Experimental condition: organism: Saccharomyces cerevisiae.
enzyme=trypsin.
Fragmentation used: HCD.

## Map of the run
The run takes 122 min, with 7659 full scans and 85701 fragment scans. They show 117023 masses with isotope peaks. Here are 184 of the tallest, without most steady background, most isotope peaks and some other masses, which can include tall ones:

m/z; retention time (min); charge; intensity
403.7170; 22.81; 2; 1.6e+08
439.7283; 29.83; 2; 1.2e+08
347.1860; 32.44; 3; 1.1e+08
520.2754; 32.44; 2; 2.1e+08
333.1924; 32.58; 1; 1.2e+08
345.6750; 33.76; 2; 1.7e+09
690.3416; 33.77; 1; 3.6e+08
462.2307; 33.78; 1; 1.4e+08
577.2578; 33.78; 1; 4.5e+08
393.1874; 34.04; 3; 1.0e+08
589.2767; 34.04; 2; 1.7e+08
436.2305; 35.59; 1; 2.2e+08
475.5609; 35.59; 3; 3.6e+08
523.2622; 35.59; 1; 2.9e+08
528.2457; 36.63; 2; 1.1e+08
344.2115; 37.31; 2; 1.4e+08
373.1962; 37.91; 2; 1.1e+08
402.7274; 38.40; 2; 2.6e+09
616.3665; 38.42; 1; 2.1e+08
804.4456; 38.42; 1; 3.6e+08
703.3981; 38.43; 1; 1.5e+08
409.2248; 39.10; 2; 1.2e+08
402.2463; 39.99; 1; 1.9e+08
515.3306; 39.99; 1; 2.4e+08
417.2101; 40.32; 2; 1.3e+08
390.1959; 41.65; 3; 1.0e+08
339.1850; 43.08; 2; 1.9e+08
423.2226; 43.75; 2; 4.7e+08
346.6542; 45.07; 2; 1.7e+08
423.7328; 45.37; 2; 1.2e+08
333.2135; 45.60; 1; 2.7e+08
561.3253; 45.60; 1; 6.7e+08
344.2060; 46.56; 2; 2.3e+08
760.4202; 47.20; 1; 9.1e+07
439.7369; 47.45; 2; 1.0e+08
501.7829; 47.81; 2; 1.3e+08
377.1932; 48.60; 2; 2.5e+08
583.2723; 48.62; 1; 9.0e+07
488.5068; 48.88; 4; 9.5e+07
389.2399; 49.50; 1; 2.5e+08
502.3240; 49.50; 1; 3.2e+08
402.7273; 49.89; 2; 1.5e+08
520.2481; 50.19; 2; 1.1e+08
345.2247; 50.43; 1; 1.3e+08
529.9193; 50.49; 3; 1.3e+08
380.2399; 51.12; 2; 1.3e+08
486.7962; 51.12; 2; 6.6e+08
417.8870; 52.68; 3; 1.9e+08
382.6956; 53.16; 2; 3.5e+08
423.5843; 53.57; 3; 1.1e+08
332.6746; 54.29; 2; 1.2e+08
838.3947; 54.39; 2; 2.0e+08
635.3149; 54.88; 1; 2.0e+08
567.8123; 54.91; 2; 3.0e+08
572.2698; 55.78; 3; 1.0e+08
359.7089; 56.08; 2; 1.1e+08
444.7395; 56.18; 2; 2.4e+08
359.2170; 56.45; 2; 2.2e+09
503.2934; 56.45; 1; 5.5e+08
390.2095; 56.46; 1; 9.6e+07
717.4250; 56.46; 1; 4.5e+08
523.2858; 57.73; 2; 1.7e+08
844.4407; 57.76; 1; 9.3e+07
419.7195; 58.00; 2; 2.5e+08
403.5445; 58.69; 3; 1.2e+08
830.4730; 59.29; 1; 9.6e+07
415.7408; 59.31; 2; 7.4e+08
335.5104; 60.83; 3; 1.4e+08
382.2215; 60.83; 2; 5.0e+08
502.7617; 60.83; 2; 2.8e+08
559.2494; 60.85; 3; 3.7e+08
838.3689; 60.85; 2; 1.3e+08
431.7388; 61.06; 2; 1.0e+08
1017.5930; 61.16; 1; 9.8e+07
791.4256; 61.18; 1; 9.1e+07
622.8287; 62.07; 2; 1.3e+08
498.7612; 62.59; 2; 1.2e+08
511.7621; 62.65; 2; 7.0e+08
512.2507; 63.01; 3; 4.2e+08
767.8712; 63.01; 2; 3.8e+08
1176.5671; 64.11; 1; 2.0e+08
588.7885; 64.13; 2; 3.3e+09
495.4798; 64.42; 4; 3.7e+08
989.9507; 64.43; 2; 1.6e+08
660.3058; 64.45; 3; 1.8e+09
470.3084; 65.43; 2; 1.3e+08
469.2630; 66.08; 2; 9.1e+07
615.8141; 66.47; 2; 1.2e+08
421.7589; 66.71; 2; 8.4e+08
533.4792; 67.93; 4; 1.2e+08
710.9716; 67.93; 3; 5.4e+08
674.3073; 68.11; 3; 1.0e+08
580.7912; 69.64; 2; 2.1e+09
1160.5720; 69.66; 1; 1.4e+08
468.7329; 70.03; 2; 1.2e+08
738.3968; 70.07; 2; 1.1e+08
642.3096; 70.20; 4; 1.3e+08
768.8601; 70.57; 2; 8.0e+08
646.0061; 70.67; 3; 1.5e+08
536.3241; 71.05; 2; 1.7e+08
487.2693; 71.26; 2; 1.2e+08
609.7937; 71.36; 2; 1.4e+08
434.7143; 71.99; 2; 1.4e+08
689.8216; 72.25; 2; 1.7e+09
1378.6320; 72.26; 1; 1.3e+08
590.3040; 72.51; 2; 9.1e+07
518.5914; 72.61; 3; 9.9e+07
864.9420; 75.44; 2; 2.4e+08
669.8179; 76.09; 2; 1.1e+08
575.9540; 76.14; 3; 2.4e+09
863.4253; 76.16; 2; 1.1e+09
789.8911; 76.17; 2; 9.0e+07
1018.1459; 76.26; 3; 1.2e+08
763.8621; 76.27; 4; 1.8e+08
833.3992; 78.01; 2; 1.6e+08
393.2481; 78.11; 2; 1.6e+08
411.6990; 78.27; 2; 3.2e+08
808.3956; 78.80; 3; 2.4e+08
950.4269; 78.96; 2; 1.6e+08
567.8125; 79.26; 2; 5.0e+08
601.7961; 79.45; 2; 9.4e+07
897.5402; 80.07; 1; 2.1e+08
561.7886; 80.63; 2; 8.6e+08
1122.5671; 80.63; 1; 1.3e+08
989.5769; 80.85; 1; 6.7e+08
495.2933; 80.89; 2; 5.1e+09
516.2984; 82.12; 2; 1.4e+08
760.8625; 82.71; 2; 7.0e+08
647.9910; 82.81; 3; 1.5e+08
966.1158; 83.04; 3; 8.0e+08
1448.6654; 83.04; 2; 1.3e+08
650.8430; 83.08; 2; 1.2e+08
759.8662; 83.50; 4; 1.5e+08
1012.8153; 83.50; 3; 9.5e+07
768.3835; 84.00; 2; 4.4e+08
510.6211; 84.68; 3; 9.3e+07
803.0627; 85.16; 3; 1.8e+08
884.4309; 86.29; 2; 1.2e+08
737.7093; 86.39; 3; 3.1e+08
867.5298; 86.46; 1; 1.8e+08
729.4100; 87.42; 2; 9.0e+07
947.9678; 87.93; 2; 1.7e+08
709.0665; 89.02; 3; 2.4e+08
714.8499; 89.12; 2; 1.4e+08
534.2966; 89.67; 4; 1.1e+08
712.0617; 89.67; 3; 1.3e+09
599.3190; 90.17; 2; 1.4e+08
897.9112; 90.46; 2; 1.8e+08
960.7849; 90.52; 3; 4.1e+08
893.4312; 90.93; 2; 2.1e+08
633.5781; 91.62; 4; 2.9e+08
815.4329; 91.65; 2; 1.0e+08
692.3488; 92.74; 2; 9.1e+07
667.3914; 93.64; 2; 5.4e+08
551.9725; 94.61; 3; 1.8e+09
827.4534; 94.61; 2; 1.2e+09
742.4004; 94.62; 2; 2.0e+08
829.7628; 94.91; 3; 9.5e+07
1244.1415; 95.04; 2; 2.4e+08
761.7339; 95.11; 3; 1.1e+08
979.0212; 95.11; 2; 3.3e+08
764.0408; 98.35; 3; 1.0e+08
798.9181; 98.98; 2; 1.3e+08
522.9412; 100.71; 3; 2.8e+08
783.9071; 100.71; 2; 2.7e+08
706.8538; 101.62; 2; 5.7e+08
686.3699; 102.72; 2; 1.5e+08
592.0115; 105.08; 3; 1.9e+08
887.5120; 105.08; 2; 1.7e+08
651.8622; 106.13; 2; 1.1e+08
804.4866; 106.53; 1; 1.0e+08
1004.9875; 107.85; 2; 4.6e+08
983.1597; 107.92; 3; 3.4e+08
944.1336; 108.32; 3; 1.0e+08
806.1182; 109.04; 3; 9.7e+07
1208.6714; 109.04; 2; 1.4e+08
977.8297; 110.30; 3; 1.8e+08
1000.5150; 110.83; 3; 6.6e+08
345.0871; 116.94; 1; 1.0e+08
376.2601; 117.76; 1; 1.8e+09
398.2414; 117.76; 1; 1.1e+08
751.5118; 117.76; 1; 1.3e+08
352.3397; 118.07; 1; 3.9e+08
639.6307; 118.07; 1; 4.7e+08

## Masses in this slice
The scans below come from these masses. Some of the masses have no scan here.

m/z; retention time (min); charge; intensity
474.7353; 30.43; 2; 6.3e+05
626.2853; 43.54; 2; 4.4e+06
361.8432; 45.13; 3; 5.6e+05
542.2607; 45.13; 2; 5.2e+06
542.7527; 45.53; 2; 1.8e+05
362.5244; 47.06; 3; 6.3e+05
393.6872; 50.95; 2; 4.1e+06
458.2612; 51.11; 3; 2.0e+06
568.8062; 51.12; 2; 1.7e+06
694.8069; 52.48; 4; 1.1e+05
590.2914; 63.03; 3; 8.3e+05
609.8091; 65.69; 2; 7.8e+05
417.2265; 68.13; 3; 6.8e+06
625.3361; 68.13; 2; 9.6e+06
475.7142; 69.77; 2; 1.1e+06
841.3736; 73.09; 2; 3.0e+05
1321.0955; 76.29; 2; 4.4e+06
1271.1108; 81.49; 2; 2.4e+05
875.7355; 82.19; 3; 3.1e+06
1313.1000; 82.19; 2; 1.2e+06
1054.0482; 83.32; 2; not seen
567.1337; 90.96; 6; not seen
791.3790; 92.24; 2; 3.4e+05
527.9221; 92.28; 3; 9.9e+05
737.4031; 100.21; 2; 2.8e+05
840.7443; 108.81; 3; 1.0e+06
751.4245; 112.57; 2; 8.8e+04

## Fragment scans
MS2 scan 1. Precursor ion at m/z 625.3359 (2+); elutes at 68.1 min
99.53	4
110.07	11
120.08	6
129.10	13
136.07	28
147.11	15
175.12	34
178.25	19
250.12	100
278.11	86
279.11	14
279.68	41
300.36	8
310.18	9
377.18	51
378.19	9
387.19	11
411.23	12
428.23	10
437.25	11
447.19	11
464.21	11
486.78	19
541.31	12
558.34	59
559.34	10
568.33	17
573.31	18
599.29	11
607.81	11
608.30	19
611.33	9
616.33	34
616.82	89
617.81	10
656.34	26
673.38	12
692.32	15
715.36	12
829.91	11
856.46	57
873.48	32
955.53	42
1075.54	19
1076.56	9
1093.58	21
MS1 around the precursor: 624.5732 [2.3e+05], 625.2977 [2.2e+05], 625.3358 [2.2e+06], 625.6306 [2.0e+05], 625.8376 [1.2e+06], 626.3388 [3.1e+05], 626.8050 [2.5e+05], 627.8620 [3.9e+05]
Top hit: NYVSIDINRR (firm, 99%)
Assignments: 175.12 -> y1, 558.34 -> y4, 673.38 -> y5, 873.48 -> y7, 437.25 -> y7++, 486.78 -> y8++, 278.11 -> b2, 377.18 -> b3, 464.21 -> b4, 692.32 -> b6, 1075.54 -> b9, 428.23 -> y3-NH3, 656.34 -> y5-NH3, 856.46 -> y7-NH3, 955.53 -> y8-NH3, 447.19 -> b4-NH3, 250.12 -> a2, 616.33 -> prec-H2O++, 616.82 -> prec-NH3++, 136.07 -> immonium Y

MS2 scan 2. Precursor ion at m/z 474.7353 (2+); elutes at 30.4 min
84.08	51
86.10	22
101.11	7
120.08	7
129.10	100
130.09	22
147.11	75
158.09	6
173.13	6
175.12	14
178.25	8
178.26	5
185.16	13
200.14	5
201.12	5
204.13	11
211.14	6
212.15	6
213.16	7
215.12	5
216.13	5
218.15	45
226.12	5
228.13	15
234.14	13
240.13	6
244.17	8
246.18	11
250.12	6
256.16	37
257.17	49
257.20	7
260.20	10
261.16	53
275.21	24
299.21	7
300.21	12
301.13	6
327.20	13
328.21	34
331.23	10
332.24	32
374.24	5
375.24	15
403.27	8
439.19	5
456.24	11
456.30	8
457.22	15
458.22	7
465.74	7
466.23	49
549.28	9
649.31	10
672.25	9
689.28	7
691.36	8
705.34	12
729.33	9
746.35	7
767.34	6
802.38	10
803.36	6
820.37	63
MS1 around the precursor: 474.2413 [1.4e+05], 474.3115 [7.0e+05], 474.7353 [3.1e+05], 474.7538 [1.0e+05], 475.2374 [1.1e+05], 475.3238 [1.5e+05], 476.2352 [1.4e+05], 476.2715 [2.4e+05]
Top hit: KDDDNTLK (good, 95%)
Assignments: 147.11 -> y1, 260.20 -> y2, 705.34 -> y6, 820.37 -> y7, 689.28 -> b6, 129.10 -> y1-H2O, 130.09 -> y1-NH3, 226.12 -> b2-H2O, 672.25 -> b6-NH3, 101.11 -> a1, 216.13 -> a2, 466.23 -> prec-NH3++, 84.08 -> immonium K-NH3, 86.10 -> immonium L/I

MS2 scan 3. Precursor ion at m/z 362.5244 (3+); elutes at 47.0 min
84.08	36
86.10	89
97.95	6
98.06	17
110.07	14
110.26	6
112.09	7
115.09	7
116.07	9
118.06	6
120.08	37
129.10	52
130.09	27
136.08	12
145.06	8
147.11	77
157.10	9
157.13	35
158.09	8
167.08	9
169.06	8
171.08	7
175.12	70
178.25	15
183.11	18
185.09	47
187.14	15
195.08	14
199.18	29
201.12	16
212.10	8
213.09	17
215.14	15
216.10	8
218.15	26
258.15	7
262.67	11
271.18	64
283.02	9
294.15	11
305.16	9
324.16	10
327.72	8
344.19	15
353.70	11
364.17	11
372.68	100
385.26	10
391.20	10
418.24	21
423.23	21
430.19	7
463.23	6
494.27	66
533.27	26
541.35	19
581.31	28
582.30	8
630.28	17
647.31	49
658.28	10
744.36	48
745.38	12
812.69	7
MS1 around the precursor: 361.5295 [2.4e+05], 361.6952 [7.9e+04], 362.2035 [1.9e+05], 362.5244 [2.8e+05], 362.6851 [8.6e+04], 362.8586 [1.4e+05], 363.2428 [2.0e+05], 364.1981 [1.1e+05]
Top hit: LLDPNDKDR (firm, 99%)
Assignments: 175.12 -> y1, 418.24 -> y3, 533.27 -> y4, 647.31 -> y5, 324.16 -> y5++, 744.36 -> y6, 372.68 -> y6++, 430.19 -> y7++, 158.09 -> y1-NH3, 630.28 -> y5-NH3, 364.17 -> y6-NH3++, 199.18 -> a2, 84.08 -> immonium K-NH3, 86.10 -> immonium L/I, 112.09 -> immonium R-NH3

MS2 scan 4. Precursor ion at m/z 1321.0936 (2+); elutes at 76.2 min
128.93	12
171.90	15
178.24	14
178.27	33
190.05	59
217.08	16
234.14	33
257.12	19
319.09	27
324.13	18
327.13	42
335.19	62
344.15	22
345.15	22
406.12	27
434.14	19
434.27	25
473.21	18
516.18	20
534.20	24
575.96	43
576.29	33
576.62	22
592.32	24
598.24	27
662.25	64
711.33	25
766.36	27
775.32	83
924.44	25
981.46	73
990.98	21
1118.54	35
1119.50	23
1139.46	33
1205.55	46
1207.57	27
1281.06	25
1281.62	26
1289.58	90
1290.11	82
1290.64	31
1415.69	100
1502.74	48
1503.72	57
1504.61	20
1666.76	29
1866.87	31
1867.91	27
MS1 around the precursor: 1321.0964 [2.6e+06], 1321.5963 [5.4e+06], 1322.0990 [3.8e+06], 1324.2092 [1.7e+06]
Top hit: [+42.0106]-M[+15.9949]ESQQLSNYSPISHGSAC[+71.0371]ASVTSK (good, 90%)
Assignments: 234.14 -> y2, 335.19 -> y3, 434.27 -> y4, 592.32 -> y6, 766.36 -> y7, 924.44 -> y9, 981.46 -> y10, 1118.54 -> y11, 1205.55 -> y12, 1415.69 -> y14, 1502.74 -> y15, 1866.87 -> y18, 190.05 -> b1, 319.09 -> b2, 406.12 -> b3, 662.25 -> b5, 775.32 -> b6, 1139.46 -> b9, 516.18 -> b4-H2O, 598.24 -> b5-CH4SO, 711.33 -> b6-CH4SO, 217.08 -> internal ES, 257.12 -> internal QQ

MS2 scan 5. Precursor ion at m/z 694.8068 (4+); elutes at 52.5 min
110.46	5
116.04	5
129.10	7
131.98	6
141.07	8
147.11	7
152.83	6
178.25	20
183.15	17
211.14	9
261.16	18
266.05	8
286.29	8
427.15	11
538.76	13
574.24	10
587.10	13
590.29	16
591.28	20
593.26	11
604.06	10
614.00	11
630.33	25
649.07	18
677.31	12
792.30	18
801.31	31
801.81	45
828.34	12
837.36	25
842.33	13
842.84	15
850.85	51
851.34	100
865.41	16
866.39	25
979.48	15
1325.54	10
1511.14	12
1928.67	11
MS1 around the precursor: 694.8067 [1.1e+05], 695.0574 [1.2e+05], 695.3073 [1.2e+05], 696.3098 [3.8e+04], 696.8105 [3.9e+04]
Top hit: HSDSYSDNETNHTNVPISSTGGTNNK (good, 90%)
Assignments: 147.11 -> y1, 261.16 -> y2, 590.29 -> y6, 865.41 -> y9, 427.15 -> b4, 801.81 -> b14++, 851.34 -> b15++, 129.10 -> y1-H2O, 842.33 -> b15-H2O++, 842.84 -> b15-NH3++

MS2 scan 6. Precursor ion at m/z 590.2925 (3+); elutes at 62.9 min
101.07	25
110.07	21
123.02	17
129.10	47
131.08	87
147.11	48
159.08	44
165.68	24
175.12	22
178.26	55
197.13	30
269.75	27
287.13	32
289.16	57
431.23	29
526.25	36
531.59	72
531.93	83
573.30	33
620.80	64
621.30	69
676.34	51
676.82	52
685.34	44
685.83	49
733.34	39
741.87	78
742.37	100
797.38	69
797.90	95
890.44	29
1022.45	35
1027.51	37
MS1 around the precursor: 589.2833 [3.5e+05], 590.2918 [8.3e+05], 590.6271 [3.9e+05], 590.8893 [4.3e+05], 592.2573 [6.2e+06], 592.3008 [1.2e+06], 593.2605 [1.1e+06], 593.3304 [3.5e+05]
Top hit: SAQLEGGVHNLHSYEK (firm, 99%)
Assignments: 147.11 -> y1, 526.25 -> y4, 890.44 -> y7, 1027.51 -> y8, 620.80 -> y11++, 685.34 -> y12++, 741.87 -> y13++, 159.08 -> b2, 287.13 -> b3, 742.37 -> b8, 129.10 -> y1-H2O, 676.34 -> y12-H2O++, 676.82 -> y12-NH3++, 797.38 -> y14-NH3++, 131.08 -> a2, 101.07 -> immonium Q, 110.07 -> immonium H, 621.30 -> y11++ isotope

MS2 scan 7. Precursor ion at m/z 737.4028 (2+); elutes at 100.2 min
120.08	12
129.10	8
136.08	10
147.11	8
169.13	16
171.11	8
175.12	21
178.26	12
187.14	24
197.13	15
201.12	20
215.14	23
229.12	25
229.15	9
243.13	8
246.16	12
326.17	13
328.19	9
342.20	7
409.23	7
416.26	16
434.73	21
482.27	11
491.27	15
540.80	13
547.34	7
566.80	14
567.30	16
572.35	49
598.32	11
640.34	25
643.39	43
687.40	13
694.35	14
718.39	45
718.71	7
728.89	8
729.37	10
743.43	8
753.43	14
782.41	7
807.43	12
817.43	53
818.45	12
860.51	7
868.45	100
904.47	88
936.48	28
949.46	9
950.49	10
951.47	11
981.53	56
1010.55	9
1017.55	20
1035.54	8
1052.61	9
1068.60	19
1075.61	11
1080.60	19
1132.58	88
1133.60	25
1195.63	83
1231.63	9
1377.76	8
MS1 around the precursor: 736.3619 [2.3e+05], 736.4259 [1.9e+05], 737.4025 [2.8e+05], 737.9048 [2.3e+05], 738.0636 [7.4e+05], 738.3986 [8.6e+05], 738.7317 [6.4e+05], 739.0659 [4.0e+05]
Top hit: IDIPVELALM[+15.9949]TSR (firm, 99%)
Assignments: 175.12 -> y1, 694.35 -> y6, 807.43 -> y7, 936.48 -> y8, 1035.54 -> y9, 1132.58 -> y10, 566.80 -> y10++, 229.12 -> b2, 342.20 -> b3, 1017.55 -> y9-H2O, 1068.60 -> y10-CH4SO, 201.12 -> a2, 728.89 -> prec-NH3++, 567.30 -> y10++ isotope

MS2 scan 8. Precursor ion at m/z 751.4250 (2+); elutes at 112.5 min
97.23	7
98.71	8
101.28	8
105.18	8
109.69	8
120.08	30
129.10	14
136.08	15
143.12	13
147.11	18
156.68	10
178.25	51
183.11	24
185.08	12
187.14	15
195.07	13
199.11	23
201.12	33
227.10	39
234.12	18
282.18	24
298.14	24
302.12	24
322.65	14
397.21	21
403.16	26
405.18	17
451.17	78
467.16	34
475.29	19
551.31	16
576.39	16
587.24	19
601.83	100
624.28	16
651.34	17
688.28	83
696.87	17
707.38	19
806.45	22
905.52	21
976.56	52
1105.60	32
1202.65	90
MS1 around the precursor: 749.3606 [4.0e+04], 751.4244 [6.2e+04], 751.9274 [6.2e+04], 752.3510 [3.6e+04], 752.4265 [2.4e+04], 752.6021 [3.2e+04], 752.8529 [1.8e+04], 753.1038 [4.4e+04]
Top hit: ISVPEAVVNWLFK (firm, 99%)
Assignments: 147.11 -> y1, 707.38 -> y5, 806.45 -> y6, 905.52 -> y7, 976.56 -> y8, 1105.60 -> y9, 1202.65 -> y10, 601.83 -> y10++, 201.12 -> b2, 129.10 -> y1-H2O, 183.11 -> b2-H2O, 282.18 -> b3-H2O, 298.14 -> internal PEA, 397.21 -> internal VPEA, 120.08 -> immonium F

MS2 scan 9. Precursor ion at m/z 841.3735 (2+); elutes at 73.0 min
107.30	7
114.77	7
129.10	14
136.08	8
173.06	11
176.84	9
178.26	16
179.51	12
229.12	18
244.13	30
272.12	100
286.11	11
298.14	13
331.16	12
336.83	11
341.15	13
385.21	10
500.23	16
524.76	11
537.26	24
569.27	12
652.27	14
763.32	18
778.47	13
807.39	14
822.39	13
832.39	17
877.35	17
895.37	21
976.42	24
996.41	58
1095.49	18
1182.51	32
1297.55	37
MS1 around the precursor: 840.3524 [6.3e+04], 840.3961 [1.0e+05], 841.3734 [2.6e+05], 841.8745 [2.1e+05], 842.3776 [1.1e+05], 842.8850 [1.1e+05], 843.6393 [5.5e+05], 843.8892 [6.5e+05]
Top hit: DGVLDSVTDQDSKDST (firm, 99%)
Assignments: 537.26 -> y5, 652.27 -> y6, 895.37 -> y8, 996.41 -> y9, 1095.49 -> y10, 1182.51 -> y11, 1297.55 -> y12, 173.06 -> b2, 272.12 -> b3, 385.21 -> b4, 500.23 -> b5, 763.32 -> y7-NH3, 877.35 -> y8-H2O, 569.27 -> b6-H2O, 244.13 -> a3, 229.12 -> internal LD, 331.16 -> internal DSK

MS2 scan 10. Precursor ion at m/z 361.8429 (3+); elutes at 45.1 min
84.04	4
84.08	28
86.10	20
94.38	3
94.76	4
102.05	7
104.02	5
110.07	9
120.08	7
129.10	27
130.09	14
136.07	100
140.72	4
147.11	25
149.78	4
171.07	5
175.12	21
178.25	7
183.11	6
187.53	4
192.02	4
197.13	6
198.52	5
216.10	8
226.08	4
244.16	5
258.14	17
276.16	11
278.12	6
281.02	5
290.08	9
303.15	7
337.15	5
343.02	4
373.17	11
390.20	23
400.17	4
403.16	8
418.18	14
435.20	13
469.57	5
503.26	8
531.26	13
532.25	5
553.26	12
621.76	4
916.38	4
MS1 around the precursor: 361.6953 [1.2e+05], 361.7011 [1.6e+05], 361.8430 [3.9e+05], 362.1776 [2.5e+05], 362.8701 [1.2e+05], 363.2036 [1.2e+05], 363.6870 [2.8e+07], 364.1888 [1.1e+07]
Top hit: KC[+71.0371]DIYNEK (good, 90%)
Assignments: 147.11 -> y1, 276.16 -> y2, 390.20 -> y3, 553.26 -> y4, 303.15 -> b2, 418.18 -> b3, 531.26 -> b4, 129.10 -> y1-H2O, 130.09 -> y1-NH3, 258.14 -> y2-H2O, 373.17 -> y3-NH3, 503.26 -> a4, 290.08 -> internal C[+71.0371]D, 403.16 -> internal C[+71.0371]DI, 84.04 -> immonium E-H2O, 84.08 -> immonium K-NH3, 86.10 -> immonium L/I, 102.05 -> immonium E, 136.07 -> immonium Y

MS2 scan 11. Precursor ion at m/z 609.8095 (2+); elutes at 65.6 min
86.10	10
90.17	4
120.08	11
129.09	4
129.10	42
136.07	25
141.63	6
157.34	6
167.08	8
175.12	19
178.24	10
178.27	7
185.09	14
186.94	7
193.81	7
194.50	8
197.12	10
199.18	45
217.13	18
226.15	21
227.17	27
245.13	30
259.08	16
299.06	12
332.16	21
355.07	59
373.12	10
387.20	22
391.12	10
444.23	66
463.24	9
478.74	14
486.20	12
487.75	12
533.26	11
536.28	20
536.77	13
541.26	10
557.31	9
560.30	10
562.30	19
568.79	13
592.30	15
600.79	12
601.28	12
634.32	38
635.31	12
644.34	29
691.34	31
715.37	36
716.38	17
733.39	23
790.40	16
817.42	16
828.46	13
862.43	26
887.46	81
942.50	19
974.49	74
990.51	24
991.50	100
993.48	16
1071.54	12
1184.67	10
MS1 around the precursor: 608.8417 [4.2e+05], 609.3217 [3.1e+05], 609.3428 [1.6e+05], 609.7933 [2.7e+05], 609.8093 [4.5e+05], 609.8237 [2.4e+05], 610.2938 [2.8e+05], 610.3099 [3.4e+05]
Top hit: FPSPVETQSAR (firm, 99%)
Assignments: 175.12 -> y1, 562.30 -> y5, 691.34 -> y6, 790.40 -> y7, 887.46 -> y8, 444.23 -> y8++, 974.49 -> y9, 487.75 -> y9++, 1071.54 -> y10, 536.28 -> y10++, 245.13 -> b2, 332.16 -> b3, 387.20 -> y7-NH3++, 478.74 -> y9-H2O++, 217.13 -> a2, 120.08 -> immonium F

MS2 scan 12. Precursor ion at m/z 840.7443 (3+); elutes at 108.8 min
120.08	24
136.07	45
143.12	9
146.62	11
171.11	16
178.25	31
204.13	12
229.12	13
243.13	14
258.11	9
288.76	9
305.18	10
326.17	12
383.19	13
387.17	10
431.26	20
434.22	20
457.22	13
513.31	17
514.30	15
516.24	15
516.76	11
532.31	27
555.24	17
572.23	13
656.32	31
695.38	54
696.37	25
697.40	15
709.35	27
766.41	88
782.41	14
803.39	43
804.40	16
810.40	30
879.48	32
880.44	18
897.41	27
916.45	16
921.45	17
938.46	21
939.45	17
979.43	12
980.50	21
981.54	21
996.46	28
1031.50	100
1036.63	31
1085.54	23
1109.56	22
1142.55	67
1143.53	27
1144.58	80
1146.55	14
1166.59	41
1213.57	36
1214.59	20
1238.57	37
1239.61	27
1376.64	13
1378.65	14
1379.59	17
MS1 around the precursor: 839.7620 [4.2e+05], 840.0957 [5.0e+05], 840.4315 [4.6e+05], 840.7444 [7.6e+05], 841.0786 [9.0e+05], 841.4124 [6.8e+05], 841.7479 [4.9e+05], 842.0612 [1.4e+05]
Top hit: HGLSFNFIDLYAGFQTFQETGK (firm, 99%)
Assignments: 204.13 -> y2, 305.18 -> y3, 434.22 -> y4, 709.35 -> y6, 810.40 -> y7, 938.46 -> y8, 1085.54 -> y9, 1142.55 -> y10, 1213.57 -> y11, 1376.64 -> y12, 656.32 -> b6, 803.39 -> b7, 916.45 -> b8, 1031.50 -> b9, 516.24 -> b9++, 1144.58 -> b10, 921.45 -> y8-NH3, 143.12 -> internal GL-CO, 171.11 -> internal GL, 229.12 -> internal ID, 258.11 -> internal QE, 120.08 -> immonium F, 136.07 -> immonium Y

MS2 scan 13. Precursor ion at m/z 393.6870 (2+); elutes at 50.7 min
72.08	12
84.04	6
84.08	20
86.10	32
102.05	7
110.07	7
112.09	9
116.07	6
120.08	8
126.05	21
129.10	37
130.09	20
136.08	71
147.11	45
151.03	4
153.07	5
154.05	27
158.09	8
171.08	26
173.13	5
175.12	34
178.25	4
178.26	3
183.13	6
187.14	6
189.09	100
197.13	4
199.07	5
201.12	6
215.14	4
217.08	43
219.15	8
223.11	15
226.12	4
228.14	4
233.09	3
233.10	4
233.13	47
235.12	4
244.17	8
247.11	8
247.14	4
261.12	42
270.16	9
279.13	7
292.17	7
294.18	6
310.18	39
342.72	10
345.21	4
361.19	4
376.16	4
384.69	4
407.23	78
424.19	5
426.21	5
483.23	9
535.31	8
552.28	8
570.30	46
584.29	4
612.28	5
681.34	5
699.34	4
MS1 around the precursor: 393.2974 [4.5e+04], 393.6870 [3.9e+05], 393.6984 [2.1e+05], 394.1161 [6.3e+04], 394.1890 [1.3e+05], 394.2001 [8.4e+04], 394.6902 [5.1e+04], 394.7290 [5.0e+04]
Top hit: unknown

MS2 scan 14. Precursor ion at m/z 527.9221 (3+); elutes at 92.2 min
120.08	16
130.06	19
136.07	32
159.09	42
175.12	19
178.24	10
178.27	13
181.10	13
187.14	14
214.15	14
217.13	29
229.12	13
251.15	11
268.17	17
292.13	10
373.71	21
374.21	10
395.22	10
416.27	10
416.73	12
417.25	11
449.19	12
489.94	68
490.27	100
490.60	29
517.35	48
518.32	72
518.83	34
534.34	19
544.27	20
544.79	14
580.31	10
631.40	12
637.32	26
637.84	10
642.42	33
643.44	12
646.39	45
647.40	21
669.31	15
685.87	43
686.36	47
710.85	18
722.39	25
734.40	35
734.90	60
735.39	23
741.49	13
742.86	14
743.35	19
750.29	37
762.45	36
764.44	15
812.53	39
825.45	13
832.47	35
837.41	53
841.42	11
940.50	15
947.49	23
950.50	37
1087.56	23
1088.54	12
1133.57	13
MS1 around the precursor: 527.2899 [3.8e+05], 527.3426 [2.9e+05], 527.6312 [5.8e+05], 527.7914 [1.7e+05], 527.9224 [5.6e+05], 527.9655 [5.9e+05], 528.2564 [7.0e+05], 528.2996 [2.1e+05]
Top hit: PFGM[+15.9949]WDWETLRK (firm, 99%)
Assignments: 517.35 -> y4, 646.39 -> y5, 832.47 -> y6, 416.73 -> y6++, 947.49 -> y7, 1133.57 -> y8, 669.31 -> y10++, 449.19 -> b4, 750.29 -> b6, 637.32 -> y10-CH4SO++, 217.13 -> a2, 120.08 -> immonium F, 159.09 -> immonium W

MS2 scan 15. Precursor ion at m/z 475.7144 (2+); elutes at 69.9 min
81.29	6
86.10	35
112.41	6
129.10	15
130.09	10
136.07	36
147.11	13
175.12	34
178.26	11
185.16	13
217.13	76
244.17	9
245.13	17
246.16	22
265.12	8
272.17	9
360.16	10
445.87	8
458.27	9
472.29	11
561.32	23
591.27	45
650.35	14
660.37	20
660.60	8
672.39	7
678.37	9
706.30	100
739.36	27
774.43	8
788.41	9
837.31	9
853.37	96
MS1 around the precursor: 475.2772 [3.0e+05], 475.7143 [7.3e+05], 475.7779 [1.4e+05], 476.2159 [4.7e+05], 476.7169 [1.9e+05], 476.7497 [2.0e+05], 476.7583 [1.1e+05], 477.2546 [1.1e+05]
Top hit: PFDSEEAR (firm, 98%)
Assignments: 175.12 -> y1, 246.16 -> y2, 591.27 -> y5, 706.30 -> y6, 853.37 -> y7, 245.13 -> b2, 360.16 -> b3, 217.13 -> a2

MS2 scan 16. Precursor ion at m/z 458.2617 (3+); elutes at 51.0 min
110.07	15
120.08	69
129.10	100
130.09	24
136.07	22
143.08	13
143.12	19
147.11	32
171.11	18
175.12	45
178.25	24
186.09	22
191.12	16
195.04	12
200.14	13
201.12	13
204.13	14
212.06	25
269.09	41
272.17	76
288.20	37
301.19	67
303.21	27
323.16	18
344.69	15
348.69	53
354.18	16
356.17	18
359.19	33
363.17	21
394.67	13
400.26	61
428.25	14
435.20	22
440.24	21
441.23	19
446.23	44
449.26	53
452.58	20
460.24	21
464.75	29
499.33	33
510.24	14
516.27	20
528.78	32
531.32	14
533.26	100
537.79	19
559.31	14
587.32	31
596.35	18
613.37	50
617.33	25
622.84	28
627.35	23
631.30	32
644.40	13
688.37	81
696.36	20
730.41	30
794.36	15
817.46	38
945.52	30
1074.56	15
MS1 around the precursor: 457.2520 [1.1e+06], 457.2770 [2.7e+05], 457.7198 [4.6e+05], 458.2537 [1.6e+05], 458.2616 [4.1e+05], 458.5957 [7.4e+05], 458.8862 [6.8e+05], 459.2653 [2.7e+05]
Top hit: KAVEQGFNVKPR (firm, 99%)
Assignments: 175.12 -> y1, 272.17 -> y2, 400.26 -> y3, 499.33 -> y4, 613.37 -> y5, 817.46 -> y7, 945.52 -> y8, 1074.56 -> y9, 537.79 -> y9++, 587.32 -> y10++, 622.84 -> y11++, 200.14 -> b2, 428.25 -> b4, 596.35 -> y5-NH3, 464.75 -> y8-NH3++, 528.78 -> y9-H2O++, 452.58 -> prec-NH3+++, 120.08 -> immonium F
Likely also present: AFHVTPDK/2 at m/z 457.74, with 147.11 -> y1, 356.17 -> b3, 359.19 -> y3, 460.24 -> y4, 696.36 -> y6

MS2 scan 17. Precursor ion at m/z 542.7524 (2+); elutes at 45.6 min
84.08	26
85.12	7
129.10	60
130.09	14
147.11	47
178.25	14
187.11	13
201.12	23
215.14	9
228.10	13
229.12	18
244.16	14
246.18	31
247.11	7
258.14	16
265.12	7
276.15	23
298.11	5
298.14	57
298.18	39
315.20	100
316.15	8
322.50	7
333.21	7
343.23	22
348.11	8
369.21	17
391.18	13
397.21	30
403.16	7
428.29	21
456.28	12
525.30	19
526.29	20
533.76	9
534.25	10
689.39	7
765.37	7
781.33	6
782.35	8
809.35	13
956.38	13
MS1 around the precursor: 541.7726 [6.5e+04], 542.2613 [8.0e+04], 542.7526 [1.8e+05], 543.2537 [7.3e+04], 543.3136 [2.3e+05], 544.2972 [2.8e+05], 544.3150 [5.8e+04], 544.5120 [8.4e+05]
Relative to scan 10, the neutral mass is about 0.98 Da heavier. Recurring here: scan 10's y1 and y2. Moved by the same mass: scan 10's y3 to 391.18.
Top hit: KC[+71.0371]DIYN[+0.9840]EK (good, 90%)
Assignments: 147.11 -> y1, 276.15 -> y2, 391.18 -> y3, 782.35 -> y6, 809.35 -> b6, 129.10 -> y1-H2O, 130.09 -> y1-NH3, 258.14 -> y2-H2O, 84.08 -> immonium K-NH3

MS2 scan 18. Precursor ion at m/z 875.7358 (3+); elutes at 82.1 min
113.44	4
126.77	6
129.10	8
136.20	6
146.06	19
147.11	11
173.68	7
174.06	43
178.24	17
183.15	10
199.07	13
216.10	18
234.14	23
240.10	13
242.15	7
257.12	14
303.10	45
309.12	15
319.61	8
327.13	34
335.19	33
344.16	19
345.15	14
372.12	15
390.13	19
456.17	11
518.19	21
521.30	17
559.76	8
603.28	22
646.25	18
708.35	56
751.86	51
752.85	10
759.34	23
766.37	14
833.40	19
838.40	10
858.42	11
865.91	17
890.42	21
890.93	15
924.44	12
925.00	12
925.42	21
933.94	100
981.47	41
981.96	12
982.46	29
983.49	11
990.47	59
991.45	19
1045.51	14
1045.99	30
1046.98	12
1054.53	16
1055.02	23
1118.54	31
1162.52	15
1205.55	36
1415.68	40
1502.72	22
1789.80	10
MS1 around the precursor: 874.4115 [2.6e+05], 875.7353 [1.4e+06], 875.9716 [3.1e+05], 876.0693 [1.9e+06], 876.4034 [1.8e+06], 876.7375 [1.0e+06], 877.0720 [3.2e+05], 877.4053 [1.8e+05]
Relative to scan 4, the neutral mass is about 15.99 Da lighter. Recurring here: that scan's y3, y7, y9, y10, y11, y12, y14 and y15. Shifted by that mass: scan 4's b2 to 303.10, b3 to 390.13, b5 to 646.25, b6 to 759.34.
Top hit: [+42.0106]-MESQQLSNYSPISHGSAC[+71.0371]ASVTSK (good, 90%)
Assignments: 147.11 -> y1, 234.14 -> y2, 335.19 -> y3, 521.30 -> y5, 766.37 -> y7, 924.44 -> y9, 981.47 -> y10, 1118.54 -> y11, 559.76 -> y11++, 1205.55 -> y12, 603.28 -> y12++, 1415.68 -> y14, 708.35 -> y14++, 1502.72 -> y15, 751.86 -> y15++, 833.40 -> y16++, 890.42 -> y17++, 933.94 -> y18++, 990.47 -> y19++, 174.06 -> b1, 303.10 -> b2, 390.13 -> b3, 518.19 -> b4, 646.25 -> b5, 759.34 -> b6, 129.10 -> y1-H2O, 925.42 -> y18-NH3++, 981.96 -> y19-NH3++, 1045.51 -> y20-H2O++, 1045.99 -> y20-NH3++, 372.12 -> b3-H2O, 146.06 -> a1, 216.10 -> internal SQ, 257.12 -> internal QQ, 344.16 -> internal SQQ

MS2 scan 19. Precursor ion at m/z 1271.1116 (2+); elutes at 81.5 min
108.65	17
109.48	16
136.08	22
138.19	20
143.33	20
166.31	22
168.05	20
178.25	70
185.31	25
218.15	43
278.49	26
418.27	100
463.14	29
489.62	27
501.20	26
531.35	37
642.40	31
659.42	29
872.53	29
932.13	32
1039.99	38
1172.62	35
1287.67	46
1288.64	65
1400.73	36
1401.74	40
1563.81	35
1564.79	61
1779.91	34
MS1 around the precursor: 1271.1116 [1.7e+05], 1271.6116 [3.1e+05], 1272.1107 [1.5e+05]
Top hit: YVQENESQYIDDQGNVQISIAK (good, 90%)
Assignments: 218.15 -> y2, 418.27 -> y4, 531.35 -> y5, 659.42 -> y6, 872.53 -> y8, 1172.62 -> y11, 1287.67 -> y12, 1400.73 -> y13, 1563.81 -> y14, 501.20 -> internal QENE, 136.08 -> immonium Y

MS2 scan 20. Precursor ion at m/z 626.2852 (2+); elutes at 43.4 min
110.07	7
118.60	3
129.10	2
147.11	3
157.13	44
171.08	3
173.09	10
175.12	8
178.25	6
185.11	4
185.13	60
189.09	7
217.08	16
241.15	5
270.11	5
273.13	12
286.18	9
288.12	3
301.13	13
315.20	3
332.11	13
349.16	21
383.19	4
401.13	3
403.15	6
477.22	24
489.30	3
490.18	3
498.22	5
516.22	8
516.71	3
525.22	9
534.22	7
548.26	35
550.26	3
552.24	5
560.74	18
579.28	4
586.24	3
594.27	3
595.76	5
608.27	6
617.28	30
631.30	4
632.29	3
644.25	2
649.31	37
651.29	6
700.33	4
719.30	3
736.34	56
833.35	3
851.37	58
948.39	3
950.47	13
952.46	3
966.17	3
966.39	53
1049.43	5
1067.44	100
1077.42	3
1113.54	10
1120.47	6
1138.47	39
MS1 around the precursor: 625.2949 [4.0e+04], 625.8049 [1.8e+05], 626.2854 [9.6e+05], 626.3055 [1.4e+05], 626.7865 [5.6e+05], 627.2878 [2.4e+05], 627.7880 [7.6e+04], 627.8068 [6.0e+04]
Top hit: IATDDSTAQC[+71.0371]R (good, 90%)
Assignments: 175.12 -> y1, 349.16 -> y2, 477.22 -> y3, 548.26 -> y4, 649.31 -> y5, 736.34 -> y6, 851.37 -> y7, 966.39 -> y8, 1067.44 -> y9, 534.22 -> y9++, 1138.47 -> y10, 185.13 -> b2, 286.18 -> b3, 516.22 -> b5, 631.30 -> y5-H2O, 632.29 -> y5-NH3, 833.35 -> y7-H2O, 948.39 -> y8-H2O, 1049.43 -> y9-H2O, 525.22 -> y9-H2O++, 1120.47 -> y10-H2O, 560.74 -> y10-H2O++, 383.19 -> b4-H2O, 498.22 -> b5-H2O, 157.13 -> a2, 617.28 -> prec-H2O++, 171.08 -> internal ST-H2O, 173.09 -> internal AT, 189.09 -> internal ST, 217.08 -> internal TD, 270.11 -> internal ATD-H2O, 288.12 -> internal ATD, 332.11 -> internal TDD, 403.15 -> internal ATDD

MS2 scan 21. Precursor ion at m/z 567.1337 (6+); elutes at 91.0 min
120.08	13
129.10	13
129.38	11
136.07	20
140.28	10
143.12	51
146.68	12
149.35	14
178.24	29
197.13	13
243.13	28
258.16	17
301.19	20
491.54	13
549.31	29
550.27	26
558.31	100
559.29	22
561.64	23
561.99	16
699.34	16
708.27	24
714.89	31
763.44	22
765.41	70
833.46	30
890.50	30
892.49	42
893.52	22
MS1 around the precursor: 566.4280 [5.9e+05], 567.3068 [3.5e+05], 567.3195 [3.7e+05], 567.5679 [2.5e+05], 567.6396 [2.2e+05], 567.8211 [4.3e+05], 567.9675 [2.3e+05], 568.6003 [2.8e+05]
Top hit: none found

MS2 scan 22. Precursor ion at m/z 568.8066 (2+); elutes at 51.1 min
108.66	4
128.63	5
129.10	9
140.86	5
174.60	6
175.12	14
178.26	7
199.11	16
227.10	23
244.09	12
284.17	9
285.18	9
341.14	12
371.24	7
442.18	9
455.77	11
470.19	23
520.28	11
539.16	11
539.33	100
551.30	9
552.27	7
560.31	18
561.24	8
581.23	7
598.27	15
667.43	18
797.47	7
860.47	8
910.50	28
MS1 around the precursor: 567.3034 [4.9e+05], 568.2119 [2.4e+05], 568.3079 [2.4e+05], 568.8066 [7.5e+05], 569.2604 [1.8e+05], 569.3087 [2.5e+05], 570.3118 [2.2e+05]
Top hit: PENEKPAPVR (firm, 99%)
Assignments: 175.12 -> y1, 371.24 -> y3, 539.33 -> y5, 667.43 -> y6, 910.50 -> y8, 455.77 -> y8++, 520.28 -> y9++, 227.10 -> b2, 341.14 -> b3, 470.19 -> b4, 598.27 -> b5, 199.11 -> a2

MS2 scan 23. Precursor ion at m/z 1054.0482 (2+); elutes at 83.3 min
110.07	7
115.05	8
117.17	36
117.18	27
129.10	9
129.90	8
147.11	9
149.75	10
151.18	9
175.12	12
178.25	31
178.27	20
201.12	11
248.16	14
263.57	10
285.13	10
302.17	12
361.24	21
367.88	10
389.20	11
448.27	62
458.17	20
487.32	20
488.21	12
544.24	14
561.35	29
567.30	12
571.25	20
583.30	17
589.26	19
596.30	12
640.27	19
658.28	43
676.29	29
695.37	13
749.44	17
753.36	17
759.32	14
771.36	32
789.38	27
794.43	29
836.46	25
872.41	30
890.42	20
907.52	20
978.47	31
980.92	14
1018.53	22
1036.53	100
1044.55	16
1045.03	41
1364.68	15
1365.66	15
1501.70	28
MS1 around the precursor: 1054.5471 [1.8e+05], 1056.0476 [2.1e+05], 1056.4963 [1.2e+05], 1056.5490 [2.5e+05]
Top hit: unknown

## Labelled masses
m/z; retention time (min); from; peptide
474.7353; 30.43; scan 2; KDDDNTLK
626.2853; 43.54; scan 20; IATDDSTAQC[+71.0371]R
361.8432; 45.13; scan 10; KC[+71.0371]DIYNEK
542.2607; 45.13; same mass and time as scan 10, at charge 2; KC[+71.0371]DIYNEK
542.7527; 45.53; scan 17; KC[+71.0371]DIYN[+0.9840]EK
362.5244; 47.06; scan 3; LLDPNDKDR
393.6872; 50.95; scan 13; unknown
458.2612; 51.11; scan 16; KAVEQGFNVKPR
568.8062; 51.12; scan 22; PENEKPAPVR
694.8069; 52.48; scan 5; HSDSYSDNETNHTNVPISSTGGTNNK
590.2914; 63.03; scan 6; SAQLEGGVHNLHSYEK
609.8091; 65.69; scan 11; FPSPVETQSAR
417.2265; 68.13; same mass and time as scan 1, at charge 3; NYVSIDINRR
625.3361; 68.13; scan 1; NYVSIDINRR
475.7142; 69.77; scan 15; PFDSEEAR
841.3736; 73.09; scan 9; DGVLDSVTDQDSKDST
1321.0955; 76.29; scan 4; [+42.0106]-M[+15.9949]ESQQLSNYSPISHGSAC[+71.0371]ASVTSK
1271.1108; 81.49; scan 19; YVQENESQYIDDQGNVQISIAK
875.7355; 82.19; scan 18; [+42.0106]-MESQQLSNYSPISHGSAC[+71.0371]ASVTSK
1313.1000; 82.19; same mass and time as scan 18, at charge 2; [+42.0106]-MESQQLSNYSPISHGSAC[+71.0371]ASVTSK
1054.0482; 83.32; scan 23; unknown
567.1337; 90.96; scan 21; unknown
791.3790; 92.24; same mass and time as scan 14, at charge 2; PFGM[+15.9949]WDWETLRK
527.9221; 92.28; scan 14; PFGM[+15.9949]WDWETLRK
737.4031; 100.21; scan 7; IDIPVELALM[+15.9949]TSR
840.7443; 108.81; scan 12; HGLSFNFIDLYAGFQTFQETGK
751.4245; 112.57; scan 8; ISVPEAVVNWLFK